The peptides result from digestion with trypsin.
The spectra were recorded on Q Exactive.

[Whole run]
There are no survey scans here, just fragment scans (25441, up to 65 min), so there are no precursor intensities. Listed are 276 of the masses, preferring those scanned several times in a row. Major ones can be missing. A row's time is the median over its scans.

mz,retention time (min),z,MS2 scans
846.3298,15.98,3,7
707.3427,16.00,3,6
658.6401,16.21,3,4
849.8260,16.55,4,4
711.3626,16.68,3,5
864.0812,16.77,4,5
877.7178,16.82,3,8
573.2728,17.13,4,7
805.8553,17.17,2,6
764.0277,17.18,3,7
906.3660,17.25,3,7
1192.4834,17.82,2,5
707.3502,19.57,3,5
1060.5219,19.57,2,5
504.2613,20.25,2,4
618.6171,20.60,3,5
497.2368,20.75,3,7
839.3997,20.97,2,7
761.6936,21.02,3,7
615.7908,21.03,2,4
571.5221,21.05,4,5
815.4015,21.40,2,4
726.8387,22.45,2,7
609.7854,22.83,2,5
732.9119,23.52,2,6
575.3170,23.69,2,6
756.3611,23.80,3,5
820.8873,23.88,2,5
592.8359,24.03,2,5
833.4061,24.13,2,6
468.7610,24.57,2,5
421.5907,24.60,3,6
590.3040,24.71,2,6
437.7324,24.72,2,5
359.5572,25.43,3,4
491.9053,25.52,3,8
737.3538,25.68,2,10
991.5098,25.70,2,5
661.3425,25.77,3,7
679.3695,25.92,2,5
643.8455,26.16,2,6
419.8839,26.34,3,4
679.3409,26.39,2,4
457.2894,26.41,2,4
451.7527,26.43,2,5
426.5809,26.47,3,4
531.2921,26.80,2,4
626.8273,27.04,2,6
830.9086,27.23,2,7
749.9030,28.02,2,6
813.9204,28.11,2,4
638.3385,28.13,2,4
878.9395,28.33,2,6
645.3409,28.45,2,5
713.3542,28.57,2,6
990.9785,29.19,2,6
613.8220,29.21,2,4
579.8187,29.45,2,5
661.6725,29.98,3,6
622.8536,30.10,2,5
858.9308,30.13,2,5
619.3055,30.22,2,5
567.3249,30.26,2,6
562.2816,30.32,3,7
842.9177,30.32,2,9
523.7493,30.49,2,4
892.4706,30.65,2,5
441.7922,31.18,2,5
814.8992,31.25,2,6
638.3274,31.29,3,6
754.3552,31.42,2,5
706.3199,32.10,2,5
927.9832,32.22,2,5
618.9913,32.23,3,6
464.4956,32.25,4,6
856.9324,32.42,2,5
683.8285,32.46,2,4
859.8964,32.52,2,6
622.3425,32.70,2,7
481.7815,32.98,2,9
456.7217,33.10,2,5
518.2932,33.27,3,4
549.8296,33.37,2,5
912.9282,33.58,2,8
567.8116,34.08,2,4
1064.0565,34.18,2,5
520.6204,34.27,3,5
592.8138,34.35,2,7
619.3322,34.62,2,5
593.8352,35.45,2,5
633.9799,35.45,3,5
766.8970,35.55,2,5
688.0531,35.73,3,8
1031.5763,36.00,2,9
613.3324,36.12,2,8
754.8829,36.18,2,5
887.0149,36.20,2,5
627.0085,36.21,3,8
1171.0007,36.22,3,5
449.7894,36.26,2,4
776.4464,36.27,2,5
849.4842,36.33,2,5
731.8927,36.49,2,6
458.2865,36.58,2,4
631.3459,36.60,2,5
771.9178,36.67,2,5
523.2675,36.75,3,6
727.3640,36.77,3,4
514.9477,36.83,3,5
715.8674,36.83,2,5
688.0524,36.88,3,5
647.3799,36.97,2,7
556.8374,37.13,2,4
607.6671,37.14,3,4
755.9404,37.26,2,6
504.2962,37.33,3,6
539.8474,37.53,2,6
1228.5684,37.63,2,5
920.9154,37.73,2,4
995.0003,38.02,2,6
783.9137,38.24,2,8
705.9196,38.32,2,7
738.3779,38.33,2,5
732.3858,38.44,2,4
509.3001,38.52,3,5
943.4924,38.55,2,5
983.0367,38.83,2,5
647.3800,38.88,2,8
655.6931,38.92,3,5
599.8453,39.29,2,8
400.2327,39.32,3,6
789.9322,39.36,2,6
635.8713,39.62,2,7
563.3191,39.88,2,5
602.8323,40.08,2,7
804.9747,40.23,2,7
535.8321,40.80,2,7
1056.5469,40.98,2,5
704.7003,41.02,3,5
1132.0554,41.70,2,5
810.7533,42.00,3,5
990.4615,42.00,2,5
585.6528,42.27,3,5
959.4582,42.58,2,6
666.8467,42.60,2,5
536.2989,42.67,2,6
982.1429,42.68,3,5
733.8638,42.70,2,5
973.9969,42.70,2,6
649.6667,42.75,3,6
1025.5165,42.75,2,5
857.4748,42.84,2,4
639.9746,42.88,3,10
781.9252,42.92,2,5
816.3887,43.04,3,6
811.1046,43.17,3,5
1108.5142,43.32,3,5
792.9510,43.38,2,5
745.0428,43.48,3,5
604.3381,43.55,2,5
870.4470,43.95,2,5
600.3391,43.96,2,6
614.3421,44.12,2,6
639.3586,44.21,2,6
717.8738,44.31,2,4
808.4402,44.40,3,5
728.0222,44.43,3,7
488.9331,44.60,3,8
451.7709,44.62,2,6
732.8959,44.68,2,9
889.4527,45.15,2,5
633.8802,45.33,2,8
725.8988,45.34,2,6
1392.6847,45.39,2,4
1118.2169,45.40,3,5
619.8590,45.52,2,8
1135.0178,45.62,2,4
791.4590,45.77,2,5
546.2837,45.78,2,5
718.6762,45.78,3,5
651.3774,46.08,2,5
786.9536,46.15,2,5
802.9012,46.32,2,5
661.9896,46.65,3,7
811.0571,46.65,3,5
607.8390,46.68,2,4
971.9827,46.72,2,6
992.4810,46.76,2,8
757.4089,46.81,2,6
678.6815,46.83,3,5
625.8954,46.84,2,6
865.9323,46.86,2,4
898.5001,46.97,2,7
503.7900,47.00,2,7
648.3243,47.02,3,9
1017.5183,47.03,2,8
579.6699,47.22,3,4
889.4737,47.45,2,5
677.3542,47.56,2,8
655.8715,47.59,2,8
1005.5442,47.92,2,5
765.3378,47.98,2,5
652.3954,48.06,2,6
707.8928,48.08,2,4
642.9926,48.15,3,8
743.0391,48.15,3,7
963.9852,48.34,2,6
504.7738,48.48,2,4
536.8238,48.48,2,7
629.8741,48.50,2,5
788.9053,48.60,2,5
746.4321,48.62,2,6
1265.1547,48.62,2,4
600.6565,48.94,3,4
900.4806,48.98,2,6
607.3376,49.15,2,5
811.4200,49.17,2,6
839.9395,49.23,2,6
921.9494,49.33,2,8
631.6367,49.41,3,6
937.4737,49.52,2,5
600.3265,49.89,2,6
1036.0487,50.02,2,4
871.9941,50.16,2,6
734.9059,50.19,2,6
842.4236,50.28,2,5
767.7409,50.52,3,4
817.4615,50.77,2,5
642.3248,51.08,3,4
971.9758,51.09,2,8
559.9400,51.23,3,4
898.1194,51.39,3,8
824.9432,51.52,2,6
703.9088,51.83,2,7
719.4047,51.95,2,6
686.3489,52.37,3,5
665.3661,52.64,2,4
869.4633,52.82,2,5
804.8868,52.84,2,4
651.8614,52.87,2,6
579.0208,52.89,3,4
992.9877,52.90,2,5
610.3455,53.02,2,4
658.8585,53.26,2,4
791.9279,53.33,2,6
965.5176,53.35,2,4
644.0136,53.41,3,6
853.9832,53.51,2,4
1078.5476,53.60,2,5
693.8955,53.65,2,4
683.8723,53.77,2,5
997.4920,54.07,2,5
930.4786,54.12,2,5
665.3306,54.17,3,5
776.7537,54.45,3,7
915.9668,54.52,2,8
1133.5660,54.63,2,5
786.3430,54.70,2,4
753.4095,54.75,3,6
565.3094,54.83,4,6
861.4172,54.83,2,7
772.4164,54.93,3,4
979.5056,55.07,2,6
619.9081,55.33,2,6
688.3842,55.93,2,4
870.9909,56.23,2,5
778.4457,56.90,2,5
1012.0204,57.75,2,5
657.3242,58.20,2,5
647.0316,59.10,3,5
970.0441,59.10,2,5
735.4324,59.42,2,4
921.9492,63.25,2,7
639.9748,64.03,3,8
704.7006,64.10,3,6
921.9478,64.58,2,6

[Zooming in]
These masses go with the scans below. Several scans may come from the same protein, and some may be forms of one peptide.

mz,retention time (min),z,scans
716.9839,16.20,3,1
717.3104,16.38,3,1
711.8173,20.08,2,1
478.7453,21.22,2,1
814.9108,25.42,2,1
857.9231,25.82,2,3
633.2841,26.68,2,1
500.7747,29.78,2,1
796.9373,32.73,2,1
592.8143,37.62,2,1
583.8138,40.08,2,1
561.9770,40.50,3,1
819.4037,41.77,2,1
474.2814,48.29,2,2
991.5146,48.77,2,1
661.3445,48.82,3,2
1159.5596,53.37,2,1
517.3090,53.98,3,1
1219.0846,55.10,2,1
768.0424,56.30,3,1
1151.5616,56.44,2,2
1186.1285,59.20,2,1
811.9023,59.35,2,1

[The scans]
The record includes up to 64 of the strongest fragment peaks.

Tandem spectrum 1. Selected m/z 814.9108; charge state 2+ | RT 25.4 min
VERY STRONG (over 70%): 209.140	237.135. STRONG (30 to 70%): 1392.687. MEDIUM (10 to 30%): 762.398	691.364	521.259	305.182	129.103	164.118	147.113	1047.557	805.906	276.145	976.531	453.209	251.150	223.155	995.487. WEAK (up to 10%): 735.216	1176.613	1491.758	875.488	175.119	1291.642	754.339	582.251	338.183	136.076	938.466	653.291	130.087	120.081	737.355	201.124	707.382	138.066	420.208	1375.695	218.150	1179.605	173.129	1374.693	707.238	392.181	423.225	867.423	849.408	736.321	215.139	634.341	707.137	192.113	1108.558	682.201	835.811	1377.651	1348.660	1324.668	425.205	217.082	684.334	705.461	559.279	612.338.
Match: HVTDEATLAGLTDSAK, confident
Fragment annotation:
mz,ion
147.11,y1
218.15,y2
305.18,y3
420.21,y4
521.26,y5
634.34,y6
691.36,y7
762.40,y8
875.49,y9
976.53,y10
1176.61,y12
1291.64,y13
1392.69,y14
1491.76,y15
237.14,b2
338.18,b3
453.21,b4
582.25,b5
653.29,b6
754.34,b7
867.42,b8
938.47,b9
995.49,b10
1108.56,b11
129.10,y1-H2O
130.09,y1-NH3
201.12,y2-NH3
736.32,b7-H2O
849.41,b8-H2O
425.21,b8-H2O(2+)
209.14,a2
805.91,precursor-H2O(2+)
215.14,TL internal
217.08,TD internal

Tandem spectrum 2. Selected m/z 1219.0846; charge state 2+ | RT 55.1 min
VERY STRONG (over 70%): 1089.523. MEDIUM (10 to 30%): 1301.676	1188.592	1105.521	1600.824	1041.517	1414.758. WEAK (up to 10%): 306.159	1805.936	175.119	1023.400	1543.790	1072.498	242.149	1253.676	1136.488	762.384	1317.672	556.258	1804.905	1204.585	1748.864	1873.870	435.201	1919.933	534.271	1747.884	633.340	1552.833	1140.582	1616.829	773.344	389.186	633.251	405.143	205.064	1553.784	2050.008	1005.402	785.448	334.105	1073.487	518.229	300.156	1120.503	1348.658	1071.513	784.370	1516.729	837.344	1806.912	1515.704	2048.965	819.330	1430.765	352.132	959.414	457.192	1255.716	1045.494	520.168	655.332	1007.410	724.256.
Match: LAGM[Oxidation]EDGFGEILVPTEEVVEMR, confident
Fragment annotation:
mz,ion
175.12,y1
306.16,y2
435.20,y3
534.27,y4
633.34,y5
762.38,y6
1089.52,y9
1188.59,y10
1301.68,y11
1414.76,y12
1543.79,y13
1600.82,y14
1747.88,y15
1804.91,y16
1919.93,y17
2048.97,y18
242.15,b3
389.19,b4
518.23,b5
633.25,b6
837.34,b8
1023.40,b10
1136.49,b11
1348.66,b13
1071.51,y9-H2O
1072.50,y9-NH3
773.34,b8-CH4SO
819.33,b8-H2O
959.41,b10-CH4SO
1005.40,b10-H2O
205.06,GM[Oxidation] internal
300.16,GEI internal
334.11,GM[Oxidation]E internal
405.14,AGM[Oxidation]E internal
457.19,PTEE internal
556.26,PTEEV internal
655.33,PTEEVV internal

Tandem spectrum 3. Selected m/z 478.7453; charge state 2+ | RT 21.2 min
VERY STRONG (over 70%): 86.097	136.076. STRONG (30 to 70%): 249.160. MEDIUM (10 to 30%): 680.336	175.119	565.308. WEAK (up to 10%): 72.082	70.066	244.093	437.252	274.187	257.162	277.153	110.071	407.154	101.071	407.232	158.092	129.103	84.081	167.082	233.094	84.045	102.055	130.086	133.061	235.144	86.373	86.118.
Match: LYDQYVR, confident
Fragment annotation:
mz,ion
175.12,y1
274.19,y2
437.25,y3
565.31,y4
680.34,y5
277.15,b2
158.09,y1-NH3
257.16,y2-NH3
249.16,a2
244.09,DQ internal
407.15,YDQ internal
72.08,V immonium
84.05,Q-NH3 immonium
86.10,L/I immonium
101.07,Q immonium
136.08,Y immonium

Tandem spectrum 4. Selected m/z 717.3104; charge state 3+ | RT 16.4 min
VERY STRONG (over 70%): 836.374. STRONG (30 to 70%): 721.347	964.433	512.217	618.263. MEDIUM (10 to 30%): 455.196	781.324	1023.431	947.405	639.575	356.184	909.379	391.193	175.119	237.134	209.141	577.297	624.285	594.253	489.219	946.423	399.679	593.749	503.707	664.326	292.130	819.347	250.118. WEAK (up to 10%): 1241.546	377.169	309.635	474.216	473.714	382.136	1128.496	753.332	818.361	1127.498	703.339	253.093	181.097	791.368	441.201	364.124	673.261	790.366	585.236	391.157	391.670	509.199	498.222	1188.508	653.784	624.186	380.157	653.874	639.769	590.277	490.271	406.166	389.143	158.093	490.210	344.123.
Match: HVHDEYQNYQN[Deamidated]GSSVSER, confident
Fragment annotation:
mz,ion
175.12,y1
391.19,y3
577.30,y5
664.33,y6
721.35,y7
836.37,y8
964.43,y9
1127.50,y10
1241.55,y11
237.13,b2
489.22,b4
618.26,b5
309.64,b5(2+)
781.32,b6
909.38,b7
455.20,b7(2+)
1023.43,b8
512.22,b8(2+)
593.75,b9(2+)
158.09,y1-NH3
703.34,y7-H2O
818.36,y8-H2O
819.35,y8-NH3
946.42,y9-H2O
947.41,y9-NH3
473.71,y9-H2O(2+)
356.18,b3-H2O
503.71,b8-NH3(2+)
585.24,b9-NH3(2+)
209.14,a2
753.33,a6
253.09,HD internal
292.13,YQ internal
364.12,HDE-H2O internal
382.14,HDE internal
474.22,y9-H2O(2+) iso1
594.25,b9(2+) iso1
1128.50,y10 iso1

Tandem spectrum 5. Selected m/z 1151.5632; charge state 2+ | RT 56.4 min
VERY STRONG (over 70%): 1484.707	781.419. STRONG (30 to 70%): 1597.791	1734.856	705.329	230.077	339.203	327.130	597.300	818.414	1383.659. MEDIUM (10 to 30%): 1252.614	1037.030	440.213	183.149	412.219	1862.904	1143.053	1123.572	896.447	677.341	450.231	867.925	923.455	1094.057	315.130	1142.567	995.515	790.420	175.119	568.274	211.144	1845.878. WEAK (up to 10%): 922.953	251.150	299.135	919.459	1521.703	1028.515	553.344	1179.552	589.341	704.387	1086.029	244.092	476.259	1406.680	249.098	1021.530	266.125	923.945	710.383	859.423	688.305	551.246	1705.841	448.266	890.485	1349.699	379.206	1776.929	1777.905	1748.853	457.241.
Match: DNPIQHLTMEQVDAIFSSTR, confident
Fragment annotation:
mz,ion
175.12,y1
450.23,y4
597.30,y5
710.38,y6
781.42,y7
896.45,y8
995.52,y9
1123.57,y10
1252.61,y11
1383.66,y12
1484.71,y13
1597.79,y14
1734.86,y15
867.93,y15(2+)
1862.90,y16
1037.03,y18(2+)
1094.06,y19(2+)
230.08,b2
327.13,b3
440.21,b4
568.27,b5
705.33,b6
818.41,b7
919.46,b8
1179.55,b10
1406.68,b12
1521.70,b13
1705.84,b15
859.42,y15-NH3(2+)
1845.88,y16-NH3
922.95,y16-H2O(2+)
923.46,y16-NH3(2+)
1028.52,y18-NH3(2+)
551.25,b5-NH3
688.31,b6-NH3
299.14,a3
412.22,a4
677.34,a6
790.42,a7
1142.57,precursor-H2O(2+)
1143.05,precursor-NH3(2+)
183.15,PI-CO internal
211.14,PI internal
251.15,HL internal
266.13,QH internal
339.20,PIQ internal
379.21,IQH internal
476.26,PIQH internal

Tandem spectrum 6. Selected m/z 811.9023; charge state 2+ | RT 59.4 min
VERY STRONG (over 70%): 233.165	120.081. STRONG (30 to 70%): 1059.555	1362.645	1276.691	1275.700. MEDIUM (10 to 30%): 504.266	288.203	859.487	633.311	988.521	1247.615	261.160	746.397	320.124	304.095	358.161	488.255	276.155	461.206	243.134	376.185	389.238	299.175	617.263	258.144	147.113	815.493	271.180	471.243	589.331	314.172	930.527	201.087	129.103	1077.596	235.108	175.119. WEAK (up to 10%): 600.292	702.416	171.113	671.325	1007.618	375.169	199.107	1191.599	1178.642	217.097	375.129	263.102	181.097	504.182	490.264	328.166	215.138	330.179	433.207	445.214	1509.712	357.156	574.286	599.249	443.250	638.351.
Match: LFDGMAELLEDIEK, confident
Fragment annotation:
mz,ion
147.11,y1
276.16,y2
389.24,y3
504.27,y4
633.31,y5
746.40,y6
988.52,y8
1059.56,y9
1247.62,y11
1362.65,y12
1509.71,y13
261.16,b2
376.19,b3
433.21,b4
129.10,y1-H2O
258.14,y2-H2O
233.17,a2
201.09,AE internal
215.14,EL-CO internal
235.11,FD-CO internal
243.13,EL internal
263.10,FD internal
304.10,DGM internal
314.17,AEL internal
320.12,FDG internal
358.16,LED internal
445.21,MAEL internal
471.24,LLED internal
120.08,F immonium

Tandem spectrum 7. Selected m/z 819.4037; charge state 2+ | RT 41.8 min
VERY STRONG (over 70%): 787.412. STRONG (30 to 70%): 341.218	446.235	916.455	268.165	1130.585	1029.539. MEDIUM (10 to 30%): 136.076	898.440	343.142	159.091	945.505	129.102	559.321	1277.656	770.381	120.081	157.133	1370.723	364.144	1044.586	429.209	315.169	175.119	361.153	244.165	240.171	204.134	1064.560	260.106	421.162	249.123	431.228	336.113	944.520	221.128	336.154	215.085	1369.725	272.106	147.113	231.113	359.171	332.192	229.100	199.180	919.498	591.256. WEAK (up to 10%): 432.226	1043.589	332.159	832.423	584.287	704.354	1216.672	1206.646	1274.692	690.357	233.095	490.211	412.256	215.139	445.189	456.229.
Match: AGMTFTIEPMINQGK, confident
Fragment annotation:
mz,ion
147.11,y1
204.13,y2
332.19,y3
446.24,y4
559.32,y5
690.36,y6
787.41,y7
916.46,y8
1029.54,y9
1130.59,y10
1277.66,y11
260.11,b3
361.15,b4
129.10,y1-H2O
315.17,y3-NH3
429.21,y4-NH3
770.38,y7-NH3
898.44,y8-H2O
343.14,b4-H2O
490.21,b5-H2O
591.26,b6-H2O
215.09,MT-H2O internal
215.14,TI internal
221.13,TF-CO internal
229.10,PM internal
231.11,TF-H2O internal
233.10,MT internal
249.12,TF internal
456.23,PMIN internal
584.29,PMINQ internal
120.08,F immonium
Further peaks fit a co-eluting peptide: YGDWAVIQEYAPPK, charge 2, m/z 818.90; its peaks: y2 244.17, y3 341.22, y4 412.26, y7 832.42, y8 945.51

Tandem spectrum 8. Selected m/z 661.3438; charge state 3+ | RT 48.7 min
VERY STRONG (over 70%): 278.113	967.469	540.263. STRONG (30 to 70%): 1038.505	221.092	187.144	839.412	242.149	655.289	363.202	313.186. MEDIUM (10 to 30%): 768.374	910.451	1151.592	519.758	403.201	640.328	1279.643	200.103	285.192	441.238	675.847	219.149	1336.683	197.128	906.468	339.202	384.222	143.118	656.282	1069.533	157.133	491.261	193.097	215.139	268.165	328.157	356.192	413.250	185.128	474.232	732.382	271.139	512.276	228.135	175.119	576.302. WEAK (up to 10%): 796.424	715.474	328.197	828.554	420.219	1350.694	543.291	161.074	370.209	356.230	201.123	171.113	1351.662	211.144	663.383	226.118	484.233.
Match: YGGLGALAGALAGAAIDHNNR, confident
Fragment annotation:
mz,ion
175.12,y1
403.20,y3
540.26,y4
655.29,y5
768.37,y6
839.41,y7
910.45,y8
967.47,y9
1038.51,y10
519.76,y10(2+)
1151.59,y11
576.30,y11(2+)
1279.64,y13
640.33,y13(2+)
1350.69,y14
675.85,y14(2+)
732.38,y15(2+)
796.42,y17(2+)
221.09,b2
278.11,b3
193.10,a2
143.12,GL-CO internal
157.13,AL-CO internal
171.11,GL internal
185.13,AL internal
200.10,AGA internal
228.14,GGL internal
242.15,LGA internal
271.14,AGAA internal
313.19,GALA internal

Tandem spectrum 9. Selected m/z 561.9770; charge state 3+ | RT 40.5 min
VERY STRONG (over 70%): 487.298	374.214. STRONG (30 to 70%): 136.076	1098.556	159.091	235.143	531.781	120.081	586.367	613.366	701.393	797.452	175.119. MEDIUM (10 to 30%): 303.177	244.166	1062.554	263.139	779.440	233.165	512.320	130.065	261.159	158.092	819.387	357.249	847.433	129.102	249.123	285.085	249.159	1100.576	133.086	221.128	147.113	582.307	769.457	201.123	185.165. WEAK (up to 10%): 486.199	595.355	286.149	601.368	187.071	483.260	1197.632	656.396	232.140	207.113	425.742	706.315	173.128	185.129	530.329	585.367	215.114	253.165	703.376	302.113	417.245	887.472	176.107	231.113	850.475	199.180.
Match: LRLETPSWDVIAAGR, confident
Fragment annotation:
mz,ion
175.12,y1
232.14,y2
303.18,y3
374.21,y4
487.30,y5
586.37,y6
701.39,y7
887.47,y8
512.32,b4
613.37,b5
797.45,b7
1098.56,b9
1197.63,b10
158.09,y1-NH3
215.11,y2-NH3
286.15,y3-NH3
253.17,b2-NH3
595.36,b5-H2O
779.44,b7-H2O
483.26,b8-H2O(2+)
585.37,a5
769.46,a7
185.13,IA internal
302.11,WD internal
486.20,PSWD internal
159.09,W immonium

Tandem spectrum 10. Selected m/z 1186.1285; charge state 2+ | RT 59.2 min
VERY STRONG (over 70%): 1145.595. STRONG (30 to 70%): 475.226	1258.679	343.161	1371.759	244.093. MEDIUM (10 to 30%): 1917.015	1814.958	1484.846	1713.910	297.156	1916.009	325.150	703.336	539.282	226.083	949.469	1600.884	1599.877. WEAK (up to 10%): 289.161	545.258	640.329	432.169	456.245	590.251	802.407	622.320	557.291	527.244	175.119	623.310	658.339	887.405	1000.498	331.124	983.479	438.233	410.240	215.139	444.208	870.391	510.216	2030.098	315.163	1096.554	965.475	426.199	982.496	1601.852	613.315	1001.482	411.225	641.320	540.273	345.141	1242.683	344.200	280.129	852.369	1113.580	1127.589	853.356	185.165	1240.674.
Match: ENVLTTNDLILPVFVLDGENR, confident
Fragment annotation:
mz,ion
175.12,y1
289.16,y2
475.23,y4
590.25,y5
703.34,y6
802.41,y7
949.47,y8
1145.60,y10
1258.68,y11
1371.76,y12
1484.85,y13
1599.88,y14
1713.91,y15
1814.96,y16
1916.01,y17
244.09,b2
343.16,b3
456.25,b4
557.29,b5
658.34,b6
887.41,b8
1000.50,b9
1113.58,b10
1127.59,y10-H2O
1240.67,y11-H2O
226.08,b2-H2O
325.15,b3-H2O
438.23,b4-H2O
539.28,b5-H2O
640.33,b6-H2O
641.32,b6-NH3
870.39,b8-NH3
1096.55,b10-NH3
315.16,a3
215.14,LT internal
331.12,TND internal
432.17,TTND internal
444.21,TNDL internal
1600.88,y14 iso1
1917.02,y17 iso1

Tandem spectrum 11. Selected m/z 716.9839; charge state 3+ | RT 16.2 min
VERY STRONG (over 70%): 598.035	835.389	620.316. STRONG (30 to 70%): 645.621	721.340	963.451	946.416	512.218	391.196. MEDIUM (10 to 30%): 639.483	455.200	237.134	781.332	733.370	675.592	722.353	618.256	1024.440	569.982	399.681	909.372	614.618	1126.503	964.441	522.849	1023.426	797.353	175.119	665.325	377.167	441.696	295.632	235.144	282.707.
Relative to scan 4, the neutral mass is about 0.98 Da lighter. Recurring here: that scan's b6, b7, b7(2+), b8, b8(2+), y1, y3 and y7. Shifted by that mass: scan 4's y8 to 835.39, y9 to 963.45, y10 to 1126.50.
Match: HVHDEYQNYQNGSSVSER, confident
Fragment annotation:
mz,ion
175.12,y1
391.20,y3
721.34,y7
835.39,y8
963.45,y9
1126.50,y10
237.13,b2
618.26,b5
781.33,b6
909.37,b7
455.20,b7(2+)
1023.43,b8
512.22,b8(2+)
946.42,y9-NH3

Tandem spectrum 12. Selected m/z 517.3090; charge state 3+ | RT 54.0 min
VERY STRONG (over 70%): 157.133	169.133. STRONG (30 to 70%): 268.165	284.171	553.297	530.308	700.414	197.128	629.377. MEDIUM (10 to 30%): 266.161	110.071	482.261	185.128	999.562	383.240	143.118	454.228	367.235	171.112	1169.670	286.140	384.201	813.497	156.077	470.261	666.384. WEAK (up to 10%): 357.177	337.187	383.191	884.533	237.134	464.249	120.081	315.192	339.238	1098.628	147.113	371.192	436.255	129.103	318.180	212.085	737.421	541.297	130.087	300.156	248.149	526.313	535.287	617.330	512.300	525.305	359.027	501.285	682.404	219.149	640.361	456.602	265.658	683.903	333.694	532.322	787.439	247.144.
Match: AIPVAVDALAVFVHK, confident
Fragment annotation:
mz,ion
147.11,y1
284.17,y2
383.24,y3
530.31,y4
265.66,y4(2+)
629.38,y5
315.19,y5(2+)
700.41,y6
813.50,y7
884.53,y8
999.56,y9
1098.63,y10
1169.67,y11
185.13,b2
666.38,b7
737.42,b8
129.10,y1-H2O
130.09,y1-NH3
266.16,y2-H2O
512.30,y4-H2O
157.13,a2
143.12,VA-CO internal
169.13,PV-CO internal
171.11,VA internal
197.13,PV internal
219.15,VF-CO internal
237.13,VH internal
247.14,VF internal
268.17,PVA internal
286.14,AVD internal
300.16,DAL internal
318.18,AVF internal
357.18,AVDA internal
367.24,PVAV internal
371.19,DALA internal
384.20,FVH internal
482.26,PVAVD internal
553.30,PVAVDA internal
110.07,H immonium
120.08,F immonium

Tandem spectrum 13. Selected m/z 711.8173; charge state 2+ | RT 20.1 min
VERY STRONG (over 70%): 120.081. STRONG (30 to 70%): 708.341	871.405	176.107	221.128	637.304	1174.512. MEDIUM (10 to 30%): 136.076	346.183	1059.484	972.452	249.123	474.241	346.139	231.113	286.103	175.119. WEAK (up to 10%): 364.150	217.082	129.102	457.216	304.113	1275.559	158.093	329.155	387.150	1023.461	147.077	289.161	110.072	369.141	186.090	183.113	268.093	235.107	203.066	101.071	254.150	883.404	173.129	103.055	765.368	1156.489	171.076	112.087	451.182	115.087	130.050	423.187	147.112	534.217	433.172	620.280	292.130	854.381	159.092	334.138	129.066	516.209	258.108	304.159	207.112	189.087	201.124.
Match: FTDSTYAYQGGGR, confident
Fragment annotation:
mz,ion
175.12,y1
289.16,y3
346.18,y4
474.24,y5
637.30,y6
708.34,y7
871.41,y8
972.45,y9
1059.48,y10
1174.51,y11
1275.56,y12
249.12,b2
364.15,b3
451.18,b4
158.09,y1-NH3
329.16,y4-NH3
457.22,y5-NH3
620.28,y6-NH3
854.38,y8-NH3
231.11,b2-H2O
346.14,b3-H2O
433.17,b4-H2O
534.22,b5-H2O
221.13,a2
423.19,a4
171.08,ST-H2O internal
189.09,ST internal
203.07,DS internal
207.11,YA-CO internal
217.08,TD internal
235.11,YA internal
286.10,TDS-H2O internal
292.13,YQ internal
304.11,TDS internal
101.07,Q immonium
112.09,R-NH3 immonium
120.08,F immonium
136.08,Y immonium

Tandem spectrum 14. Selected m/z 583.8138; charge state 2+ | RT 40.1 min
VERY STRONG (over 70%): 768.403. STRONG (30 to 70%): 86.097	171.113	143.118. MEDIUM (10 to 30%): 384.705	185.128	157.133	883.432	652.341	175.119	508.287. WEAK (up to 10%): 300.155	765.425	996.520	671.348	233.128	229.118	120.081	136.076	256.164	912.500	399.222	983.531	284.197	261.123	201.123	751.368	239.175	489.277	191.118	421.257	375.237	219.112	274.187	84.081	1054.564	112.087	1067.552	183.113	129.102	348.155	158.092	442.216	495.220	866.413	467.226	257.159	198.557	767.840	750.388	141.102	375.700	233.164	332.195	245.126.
Match: VALDPYSFVR, confident
Fragment annotation:
mz,ion
175.12,y1
274.19,y2
421.26,y3
508.29,y4
671.35,y5
768.40,y6
384.71,y6(2+)
883.43,y7
442.22,y7(2+)
996.52,y8
1067.55,y9
171.11,b2
284.20,b3
399.22,b4
158.09,y1-NH3
257.16,y2-NH3
750.39,y6-H2O
375.70,y6-H2O(2+)
143.12,a2
157.13,AL-CO internal
185.13,AL internal
201.12,LD-CO internal
229.12,LD internal
233.13,PY-CO internal
261.12,PY internal
300.16,ALD internal
348.16,PYS internal
495.22,PYSF internal
86.10,L/I immonium
112.09,R-NH3 immonium
120.08,F immonium
136.08,Y immonium

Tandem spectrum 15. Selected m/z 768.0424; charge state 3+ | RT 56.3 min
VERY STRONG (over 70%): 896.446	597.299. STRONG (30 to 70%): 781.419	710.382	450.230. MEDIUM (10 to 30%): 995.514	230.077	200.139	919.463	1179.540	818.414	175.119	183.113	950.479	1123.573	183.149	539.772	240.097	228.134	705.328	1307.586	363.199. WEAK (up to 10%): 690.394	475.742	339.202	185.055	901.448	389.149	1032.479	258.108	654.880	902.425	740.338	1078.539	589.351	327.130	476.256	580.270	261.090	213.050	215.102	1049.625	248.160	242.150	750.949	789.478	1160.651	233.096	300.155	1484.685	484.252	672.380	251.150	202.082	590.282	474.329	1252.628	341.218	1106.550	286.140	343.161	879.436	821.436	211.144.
Same neutral mass as scan 5, in a different charge state and at about the same time. Shared peaks include scan 5's y1, y4, y5, y6, y7, y8, y9 and y10.
Match: DNPIQHLTMEQVDAIFSSTR, confident
Fragment annotation:
mz,ion
175.12,y1
363.20,y3
450.23,y4
597.30,y5
710.38,y6
781.42,y7
896.45,y8
995.51,y9
1123.57,y10
230.08,b2
327.13,b3
705.33,b6
818.41,b7
919.46,b8
1179.54,b10
590.28,b10(2+)
580.27,y5-NH3
1106.55,y10-NH3
213.05,b2-NH3
901.45,b8-H2O
202.08,a2
183.15,PI-CO internal
200.14,QV-CO internal
211.14,PI internal
215.10,VD internal
228.13,QV internal
233.10,TM internal
240.10,EQ-H2O internal
242.15,IQ internal
251.15,HL internal
258.11,EQ internal
261.09,ME internal
286.14,VDA internal
300.16,DAI internal
339.20,PIQ internal
343.16,QVD internal
389.15,MEQ internal
690.39,PIQHLT internal

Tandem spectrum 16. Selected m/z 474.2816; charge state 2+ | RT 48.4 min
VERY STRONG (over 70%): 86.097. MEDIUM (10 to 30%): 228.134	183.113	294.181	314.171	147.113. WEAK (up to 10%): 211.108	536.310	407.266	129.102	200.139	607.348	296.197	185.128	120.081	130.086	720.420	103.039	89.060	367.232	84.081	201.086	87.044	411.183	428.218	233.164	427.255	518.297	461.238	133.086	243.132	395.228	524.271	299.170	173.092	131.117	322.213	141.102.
Match: LNLAELFK, confident
Fragment annotation:
mz,ion
147.11,y1
294.18,y2
407.27,y3
536.31,y4
607.35,y5
228.13,b2
129.10,y1-H2O
130.09,y1-NH3
518.30,y4-H2O
211.11,b2-NH3
395.23,b4-NH3
524.27,b5-NH3
200.14,a2
173.09,AE-CO internal
185.13,LA internal
201.09,AE internal
243.13,EL internal
299.17,NLA internal
314.17,LAE internal
427.26,LAEL internal
461.24,AELF internal
84.08,K-NH3 immonium
86.10,L/I immonium
120.08,F immonium

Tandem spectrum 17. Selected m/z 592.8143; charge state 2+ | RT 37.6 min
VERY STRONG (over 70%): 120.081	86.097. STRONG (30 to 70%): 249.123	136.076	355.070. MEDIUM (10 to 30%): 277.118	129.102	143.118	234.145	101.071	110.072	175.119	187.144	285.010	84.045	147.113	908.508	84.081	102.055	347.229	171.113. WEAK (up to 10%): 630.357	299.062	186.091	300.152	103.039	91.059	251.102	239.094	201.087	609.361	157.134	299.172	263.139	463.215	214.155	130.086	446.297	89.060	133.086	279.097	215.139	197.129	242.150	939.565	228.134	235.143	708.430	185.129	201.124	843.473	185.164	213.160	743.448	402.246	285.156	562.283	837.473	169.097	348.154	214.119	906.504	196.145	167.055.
Match: FEAEVYVLSK, confident
Fragment annotation:
mz,ion
147.11,y1
234.15,y2
347.23,y3
446.30,y4
609.36,y5
708.43,y6
837.47,y7
908.51,y8
277.12,b2
348.15,b3
129.10,y1-H2O
130.09,y1-NH3
249.12,a2
185.16,VL-CO internal
201.09,EA internal
201.12,LS internal
213.16,VL internal
235.14,VY-CO internal
263.14,VY internal
463.22,AEVY internal
84.05,E-H2O immonium
84.08,K-NH3 immonium
86.10,L/I immonium
102.06,E immonium
120.08,F immonium
136.08,Y immonium

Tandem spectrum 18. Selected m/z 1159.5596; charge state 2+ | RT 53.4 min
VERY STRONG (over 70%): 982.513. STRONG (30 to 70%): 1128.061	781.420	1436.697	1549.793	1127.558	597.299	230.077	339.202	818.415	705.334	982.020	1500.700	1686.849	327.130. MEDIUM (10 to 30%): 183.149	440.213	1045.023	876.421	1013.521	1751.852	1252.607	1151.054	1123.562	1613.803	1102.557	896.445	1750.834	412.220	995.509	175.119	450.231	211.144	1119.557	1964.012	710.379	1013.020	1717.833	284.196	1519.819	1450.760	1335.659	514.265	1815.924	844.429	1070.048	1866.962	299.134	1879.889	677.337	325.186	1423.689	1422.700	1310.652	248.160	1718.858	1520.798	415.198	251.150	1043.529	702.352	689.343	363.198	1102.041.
Against scan 5, the neutral mass is about 15.99 Da heavier. Recurring here: that scan's y4, y5, y6, y7, y8, y9, y10 and y11. Shifted by that mass, divided by the ion's charge: that scan's y13 to 1500.70, y14 to 1613.80, y15 to 1750.83, y18(2+) to 1045.02, y19(2+) to 1102.04.
Match: DNPIQHLTM[Oxidation]EQVDAIFSSTR, confident
Fragment annotation:
mz,ion
175.12,y1
363.20,y3
450.23,y4
597.30,y5
710.38,y6
781.42,y7
896.45,y8
995.51,y9
1123.56,y10
1252.61,y11
1500.70,y13
1613.80,y14
1750.83,y15
1045.02,y18(2+)
1102.04,y19(2+)
230.08,b2
327.13,b3
440.21,b4
705.33,b6
818.42,b7
1335.66,y12-CH4SO
1436.70,y13-CH4SO
1549.79,y14-CH4SO
1686.85,y15-CH4SO
1013.02,y18-CH4SO(2+)
1070.05,y19-CH4SO(2+)
299.13,a3
412.22,a4
677.34,a6
1127.56,precursor-CH4SO(2+)
1151.05,precursor-NH3(2+)
325.19,NPI internal
339.20,PIQ internal
1013.52,y18-CH4SO(2+) iso1
1128.06,precursor-CH4SO(2+) iso1
1751.85,y15 iso1

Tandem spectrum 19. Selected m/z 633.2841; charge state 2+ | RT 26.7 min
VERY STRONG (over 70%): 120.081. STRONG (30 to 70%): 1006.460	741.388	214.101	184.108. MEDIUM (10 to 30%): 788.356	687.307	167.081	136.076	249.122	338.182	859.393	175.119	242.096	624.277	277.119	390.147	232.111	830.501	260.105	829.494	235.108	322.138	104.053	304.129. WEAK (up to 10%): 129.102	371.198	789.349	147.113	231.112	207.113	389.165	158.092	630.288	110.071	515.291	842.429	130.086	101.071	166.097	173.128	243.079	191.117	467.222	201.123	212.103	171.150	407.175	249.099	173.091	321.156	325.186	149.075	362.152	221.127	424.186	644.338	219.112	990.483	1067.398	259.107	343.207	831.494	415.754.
Match: QMFATGYEYR, confident
Fragment annotation:
mz,ion
175.12,y1
338.18,y2
467.22,y3
630.29,y4
687.31,y5
788.36,y6
859.39,y7
1006.46,y8
260.11,b2
407.18,b3
158.09,y1-NH3
321.16,y2-NH3
242.10,b2-H2O
243.08,b2-NH3
389.17,b3-H2O
390.15,b3-NH3
101.07,a1
232.11,a2
624.28,precursor-H2O(2+)
173.09,AT internal
191.12,FA-CO internal
219.11,FA internal
304.13,TGY-H2O internal
322.14,TGY internal
104.05,M immonium
120.08,F immonium
136.08,Y immonium

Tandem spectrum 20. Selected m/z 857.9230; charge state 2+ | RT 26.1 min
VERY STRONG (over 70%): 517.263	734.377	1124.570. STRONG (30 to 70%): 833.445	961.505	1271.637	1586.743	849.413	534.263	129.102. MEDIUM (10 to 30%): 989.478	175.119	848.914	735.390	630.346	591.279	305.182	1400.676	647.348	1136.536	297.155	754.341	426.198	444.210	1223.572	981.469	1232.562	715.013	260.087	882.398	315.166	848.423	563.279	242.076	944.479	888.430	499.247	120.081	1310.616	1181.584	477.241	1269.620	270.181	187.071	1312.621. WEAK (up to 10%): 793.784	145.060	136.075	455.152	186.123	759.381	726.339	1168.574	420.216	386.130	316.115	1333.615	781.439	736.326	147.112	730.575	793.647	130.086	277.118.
Match: KGEEFYQVSLGGSASR, confident
Fragment annotation:
mz,ion
175.12,y1
420.22,y4
477.24,y5
534.26,y6
647.35,y7
734.38,y8
833.45,y9
961.51,y10
1124.57,y11
1271.64,y12
1400.68,y13
1586.74,y15
186.12,b2
315.17,b3
444.21,b4
591.28,b5
754.34,b6
882.40,b7
981.47,b8
1181.58,b10
944.48,y10-NH3
297.16,b3-H2O
426.20,b4-H2O
736.33,b6-H2O
563.28,a5
848.91,precursor-H2O(2+)
849.41,precursor-NH3(2+)
145.06,GS internal
187.07,GE internal
277.12,EF internal
316.12,GEE internal
120.08,F immonium
136.08,Y immonium

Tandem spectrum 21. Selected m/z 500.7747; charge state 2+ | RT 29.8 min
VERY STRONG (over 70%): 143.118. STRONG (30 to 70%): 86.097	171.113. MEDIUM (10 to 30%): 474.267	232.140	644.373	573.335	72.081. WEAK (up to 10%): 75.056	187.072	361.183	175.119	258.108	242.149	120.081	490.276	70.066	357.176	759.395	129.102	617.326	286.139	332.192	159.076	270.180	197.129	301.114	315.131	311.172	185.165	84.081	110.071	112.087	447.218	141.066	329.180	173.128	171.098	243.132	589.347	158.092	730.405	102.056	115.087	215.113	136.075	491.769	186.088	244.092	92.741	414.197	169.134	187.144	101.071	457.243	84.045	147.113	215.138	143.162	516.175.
Match: GIADAVLEGR, confident
Fragment annotation:
mz,ion
175.12,y1
232.14,y2
361.18,y3
474.27,y4
573.34,y5
644.37,y6
759.40,y7
171.11,b2
242.15,b3
357.18,b4
158.09,y1-NH3
215.11,y2-NH3
457.24,y4-NH3
143.12,a2
329.18,a4
491.77,precursor-H2O(2+)
159.08,AD-CO internal
187.07,AD internal
215.14,LE-CO internal
243.13,LE internal
258.11,ADA internal
286.14,DAV internal
72.08,V immonium
84.05,E-H2O immonium
86.10,L/I immonium
102.06,E immonium
112.09,R-NH3 immonium

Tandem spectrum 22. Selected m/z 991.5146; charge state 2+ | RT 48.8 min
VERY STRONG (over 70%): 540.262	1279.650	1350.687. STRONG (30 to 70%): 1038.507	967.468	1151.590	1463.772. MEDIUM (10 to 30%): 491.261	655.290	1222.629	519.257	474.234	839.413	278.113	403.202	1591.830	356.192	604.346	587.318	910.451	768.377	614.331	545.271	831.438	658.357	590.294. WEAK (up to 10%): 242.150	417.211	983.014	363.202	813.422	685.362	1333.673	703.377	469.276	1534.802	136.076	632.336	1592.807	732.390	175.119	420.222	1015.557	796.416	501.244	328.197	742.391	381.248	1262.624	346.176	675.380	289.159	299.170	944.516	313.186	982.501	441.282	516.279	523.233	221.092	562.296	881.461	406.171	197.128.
The same neutral mass as scan 8, at another charge and at about the same time. Recurring here: scan 8's y8, y9, y10, y11, y13, y14, y15(2+) and y17(2+).
Match: YGGLGALAGALAGAAIDHNNR, confident
Fragment annotation:
mz,ion
175.12,y1
289.16,y2
403.20,y3
540.26,y4
655.29,y5
768.38,y6
839.41,y7
910.45,y8
967.47,y9
1038.51,y10
1151.59,y11
1222.63,y12
1279.65,y13
1350.69,y14
1463.77,y15
732.39,y15(2+)
1534.80,y16
1591.83,y17
796.42,y17(2+)
221.09,b2
278.11,b3
519.26,b6
632.34,b7
703.38,b8
831.44,b10
944.52,b11
1015.56,b12
523.23,y4-NH3
1262.62,y13-NH3
501.24,b6-H2O
614.33,b7-H2O
685.36,b8-H2O
742.39,b9-H2O
813.42,b10-H2O
491.26,a6
604.35,a7
675.38,a8
982.50,precursor-H2O(2+)
242.15,LGA internal
299.17,GLGA internal
313.19,GALA internal
136.08,Y immonium

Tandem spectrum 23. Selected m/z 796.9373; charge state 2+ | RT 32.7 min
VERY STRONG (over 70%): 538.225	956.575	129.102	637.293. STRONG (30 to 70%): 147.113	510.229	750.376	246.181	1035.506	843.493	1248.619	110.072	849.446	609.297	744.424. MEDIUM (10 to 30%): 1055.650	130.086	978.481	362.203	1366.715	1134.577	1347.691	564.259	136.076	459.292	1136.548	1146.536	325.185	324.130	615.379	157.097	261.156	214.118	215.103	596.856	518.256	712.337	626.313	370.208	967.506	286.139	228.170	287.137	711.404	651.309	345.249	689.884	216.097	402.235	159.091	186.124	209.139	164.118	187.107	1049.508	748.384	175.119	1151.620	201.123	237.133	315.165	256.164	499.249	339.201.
Match: VDADHVLVEGVNVVK, confident
Fragment annotation:
mz,ion
147.11,y1
246.18,y2
345.25,y3
459.29,y4
615.38,y6
744.42,y7
843.49,y8
956.58,y9
1055.65,y10
596.86,y11(2+)
689.88,y13(2+)
215.10,b2
286.14,b3
538.23,b5
637.29,b6
750.38,b7
849.45,b8
978.48,b9
1035.51,b10
518.26,b10(2+)
1134.58,b11
1248.62,b12
1347.69,b13
129.10,y1-H2O
130.09,y1-NH3
228.17,y2-H2O
187.11,a2
510.23,a5
609.30,a6
157.10,GV internal
186.12,VN-CO internal
209.14,HV-CO internal
214.12,VN internal
237.13,HV internal
324.13,ADH internal
370.21,GVNV internal
110.07,H immonium

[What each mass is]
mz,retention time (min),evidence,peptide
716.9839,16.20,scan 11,HVHDEYQNYQNGSSVSER
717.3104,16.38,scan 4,HVHDEYQNYQN[Deamidated]GSSVSER
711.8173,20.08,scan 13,FTDSTYAYQGGGR
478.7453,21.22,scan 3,LYDQYVR
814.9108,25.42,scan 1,HVTDEATLAGLTDSAK
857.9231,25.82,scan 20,KGEEFYQVSLGGSASR
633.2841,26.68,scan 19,QMFATGYEYR
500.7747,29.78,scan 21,GIADAVLEGR
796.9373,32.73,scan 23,VDADHVLVEGVNVVK
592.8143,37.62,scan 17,FEAEVYVLSK
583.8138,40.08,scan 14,VALDPYSFVR
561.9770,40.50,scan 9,LRLETPSWDVIAAGR
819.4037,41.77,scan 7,AGMTFTIEPMINQGK
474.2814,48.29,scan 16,LNLAELFK
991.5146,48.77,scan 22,YGGLGALAGALAGAAIDHNNR
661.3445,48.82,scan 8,YGGLGALAGALAGAAIDHNNR
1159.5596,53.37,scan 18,DNPIQHLTM[Oxidation]EQVDAIFSSTR
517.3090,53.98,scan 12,AIPVAVDALAVFVHK
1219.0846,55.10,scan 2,LAGM[Oxidation]EDGFGEILVPTEEVVEMR
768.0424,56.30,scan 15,DNPIQHLTMEQVDAIFSSTR
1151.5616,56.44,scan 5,DNPIQHLTMEQVDAIFSSTR
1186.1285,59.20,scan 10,ENVLTTNDLILPVFVLDGENR
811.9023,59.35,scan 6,LFDGMAELLEDIEK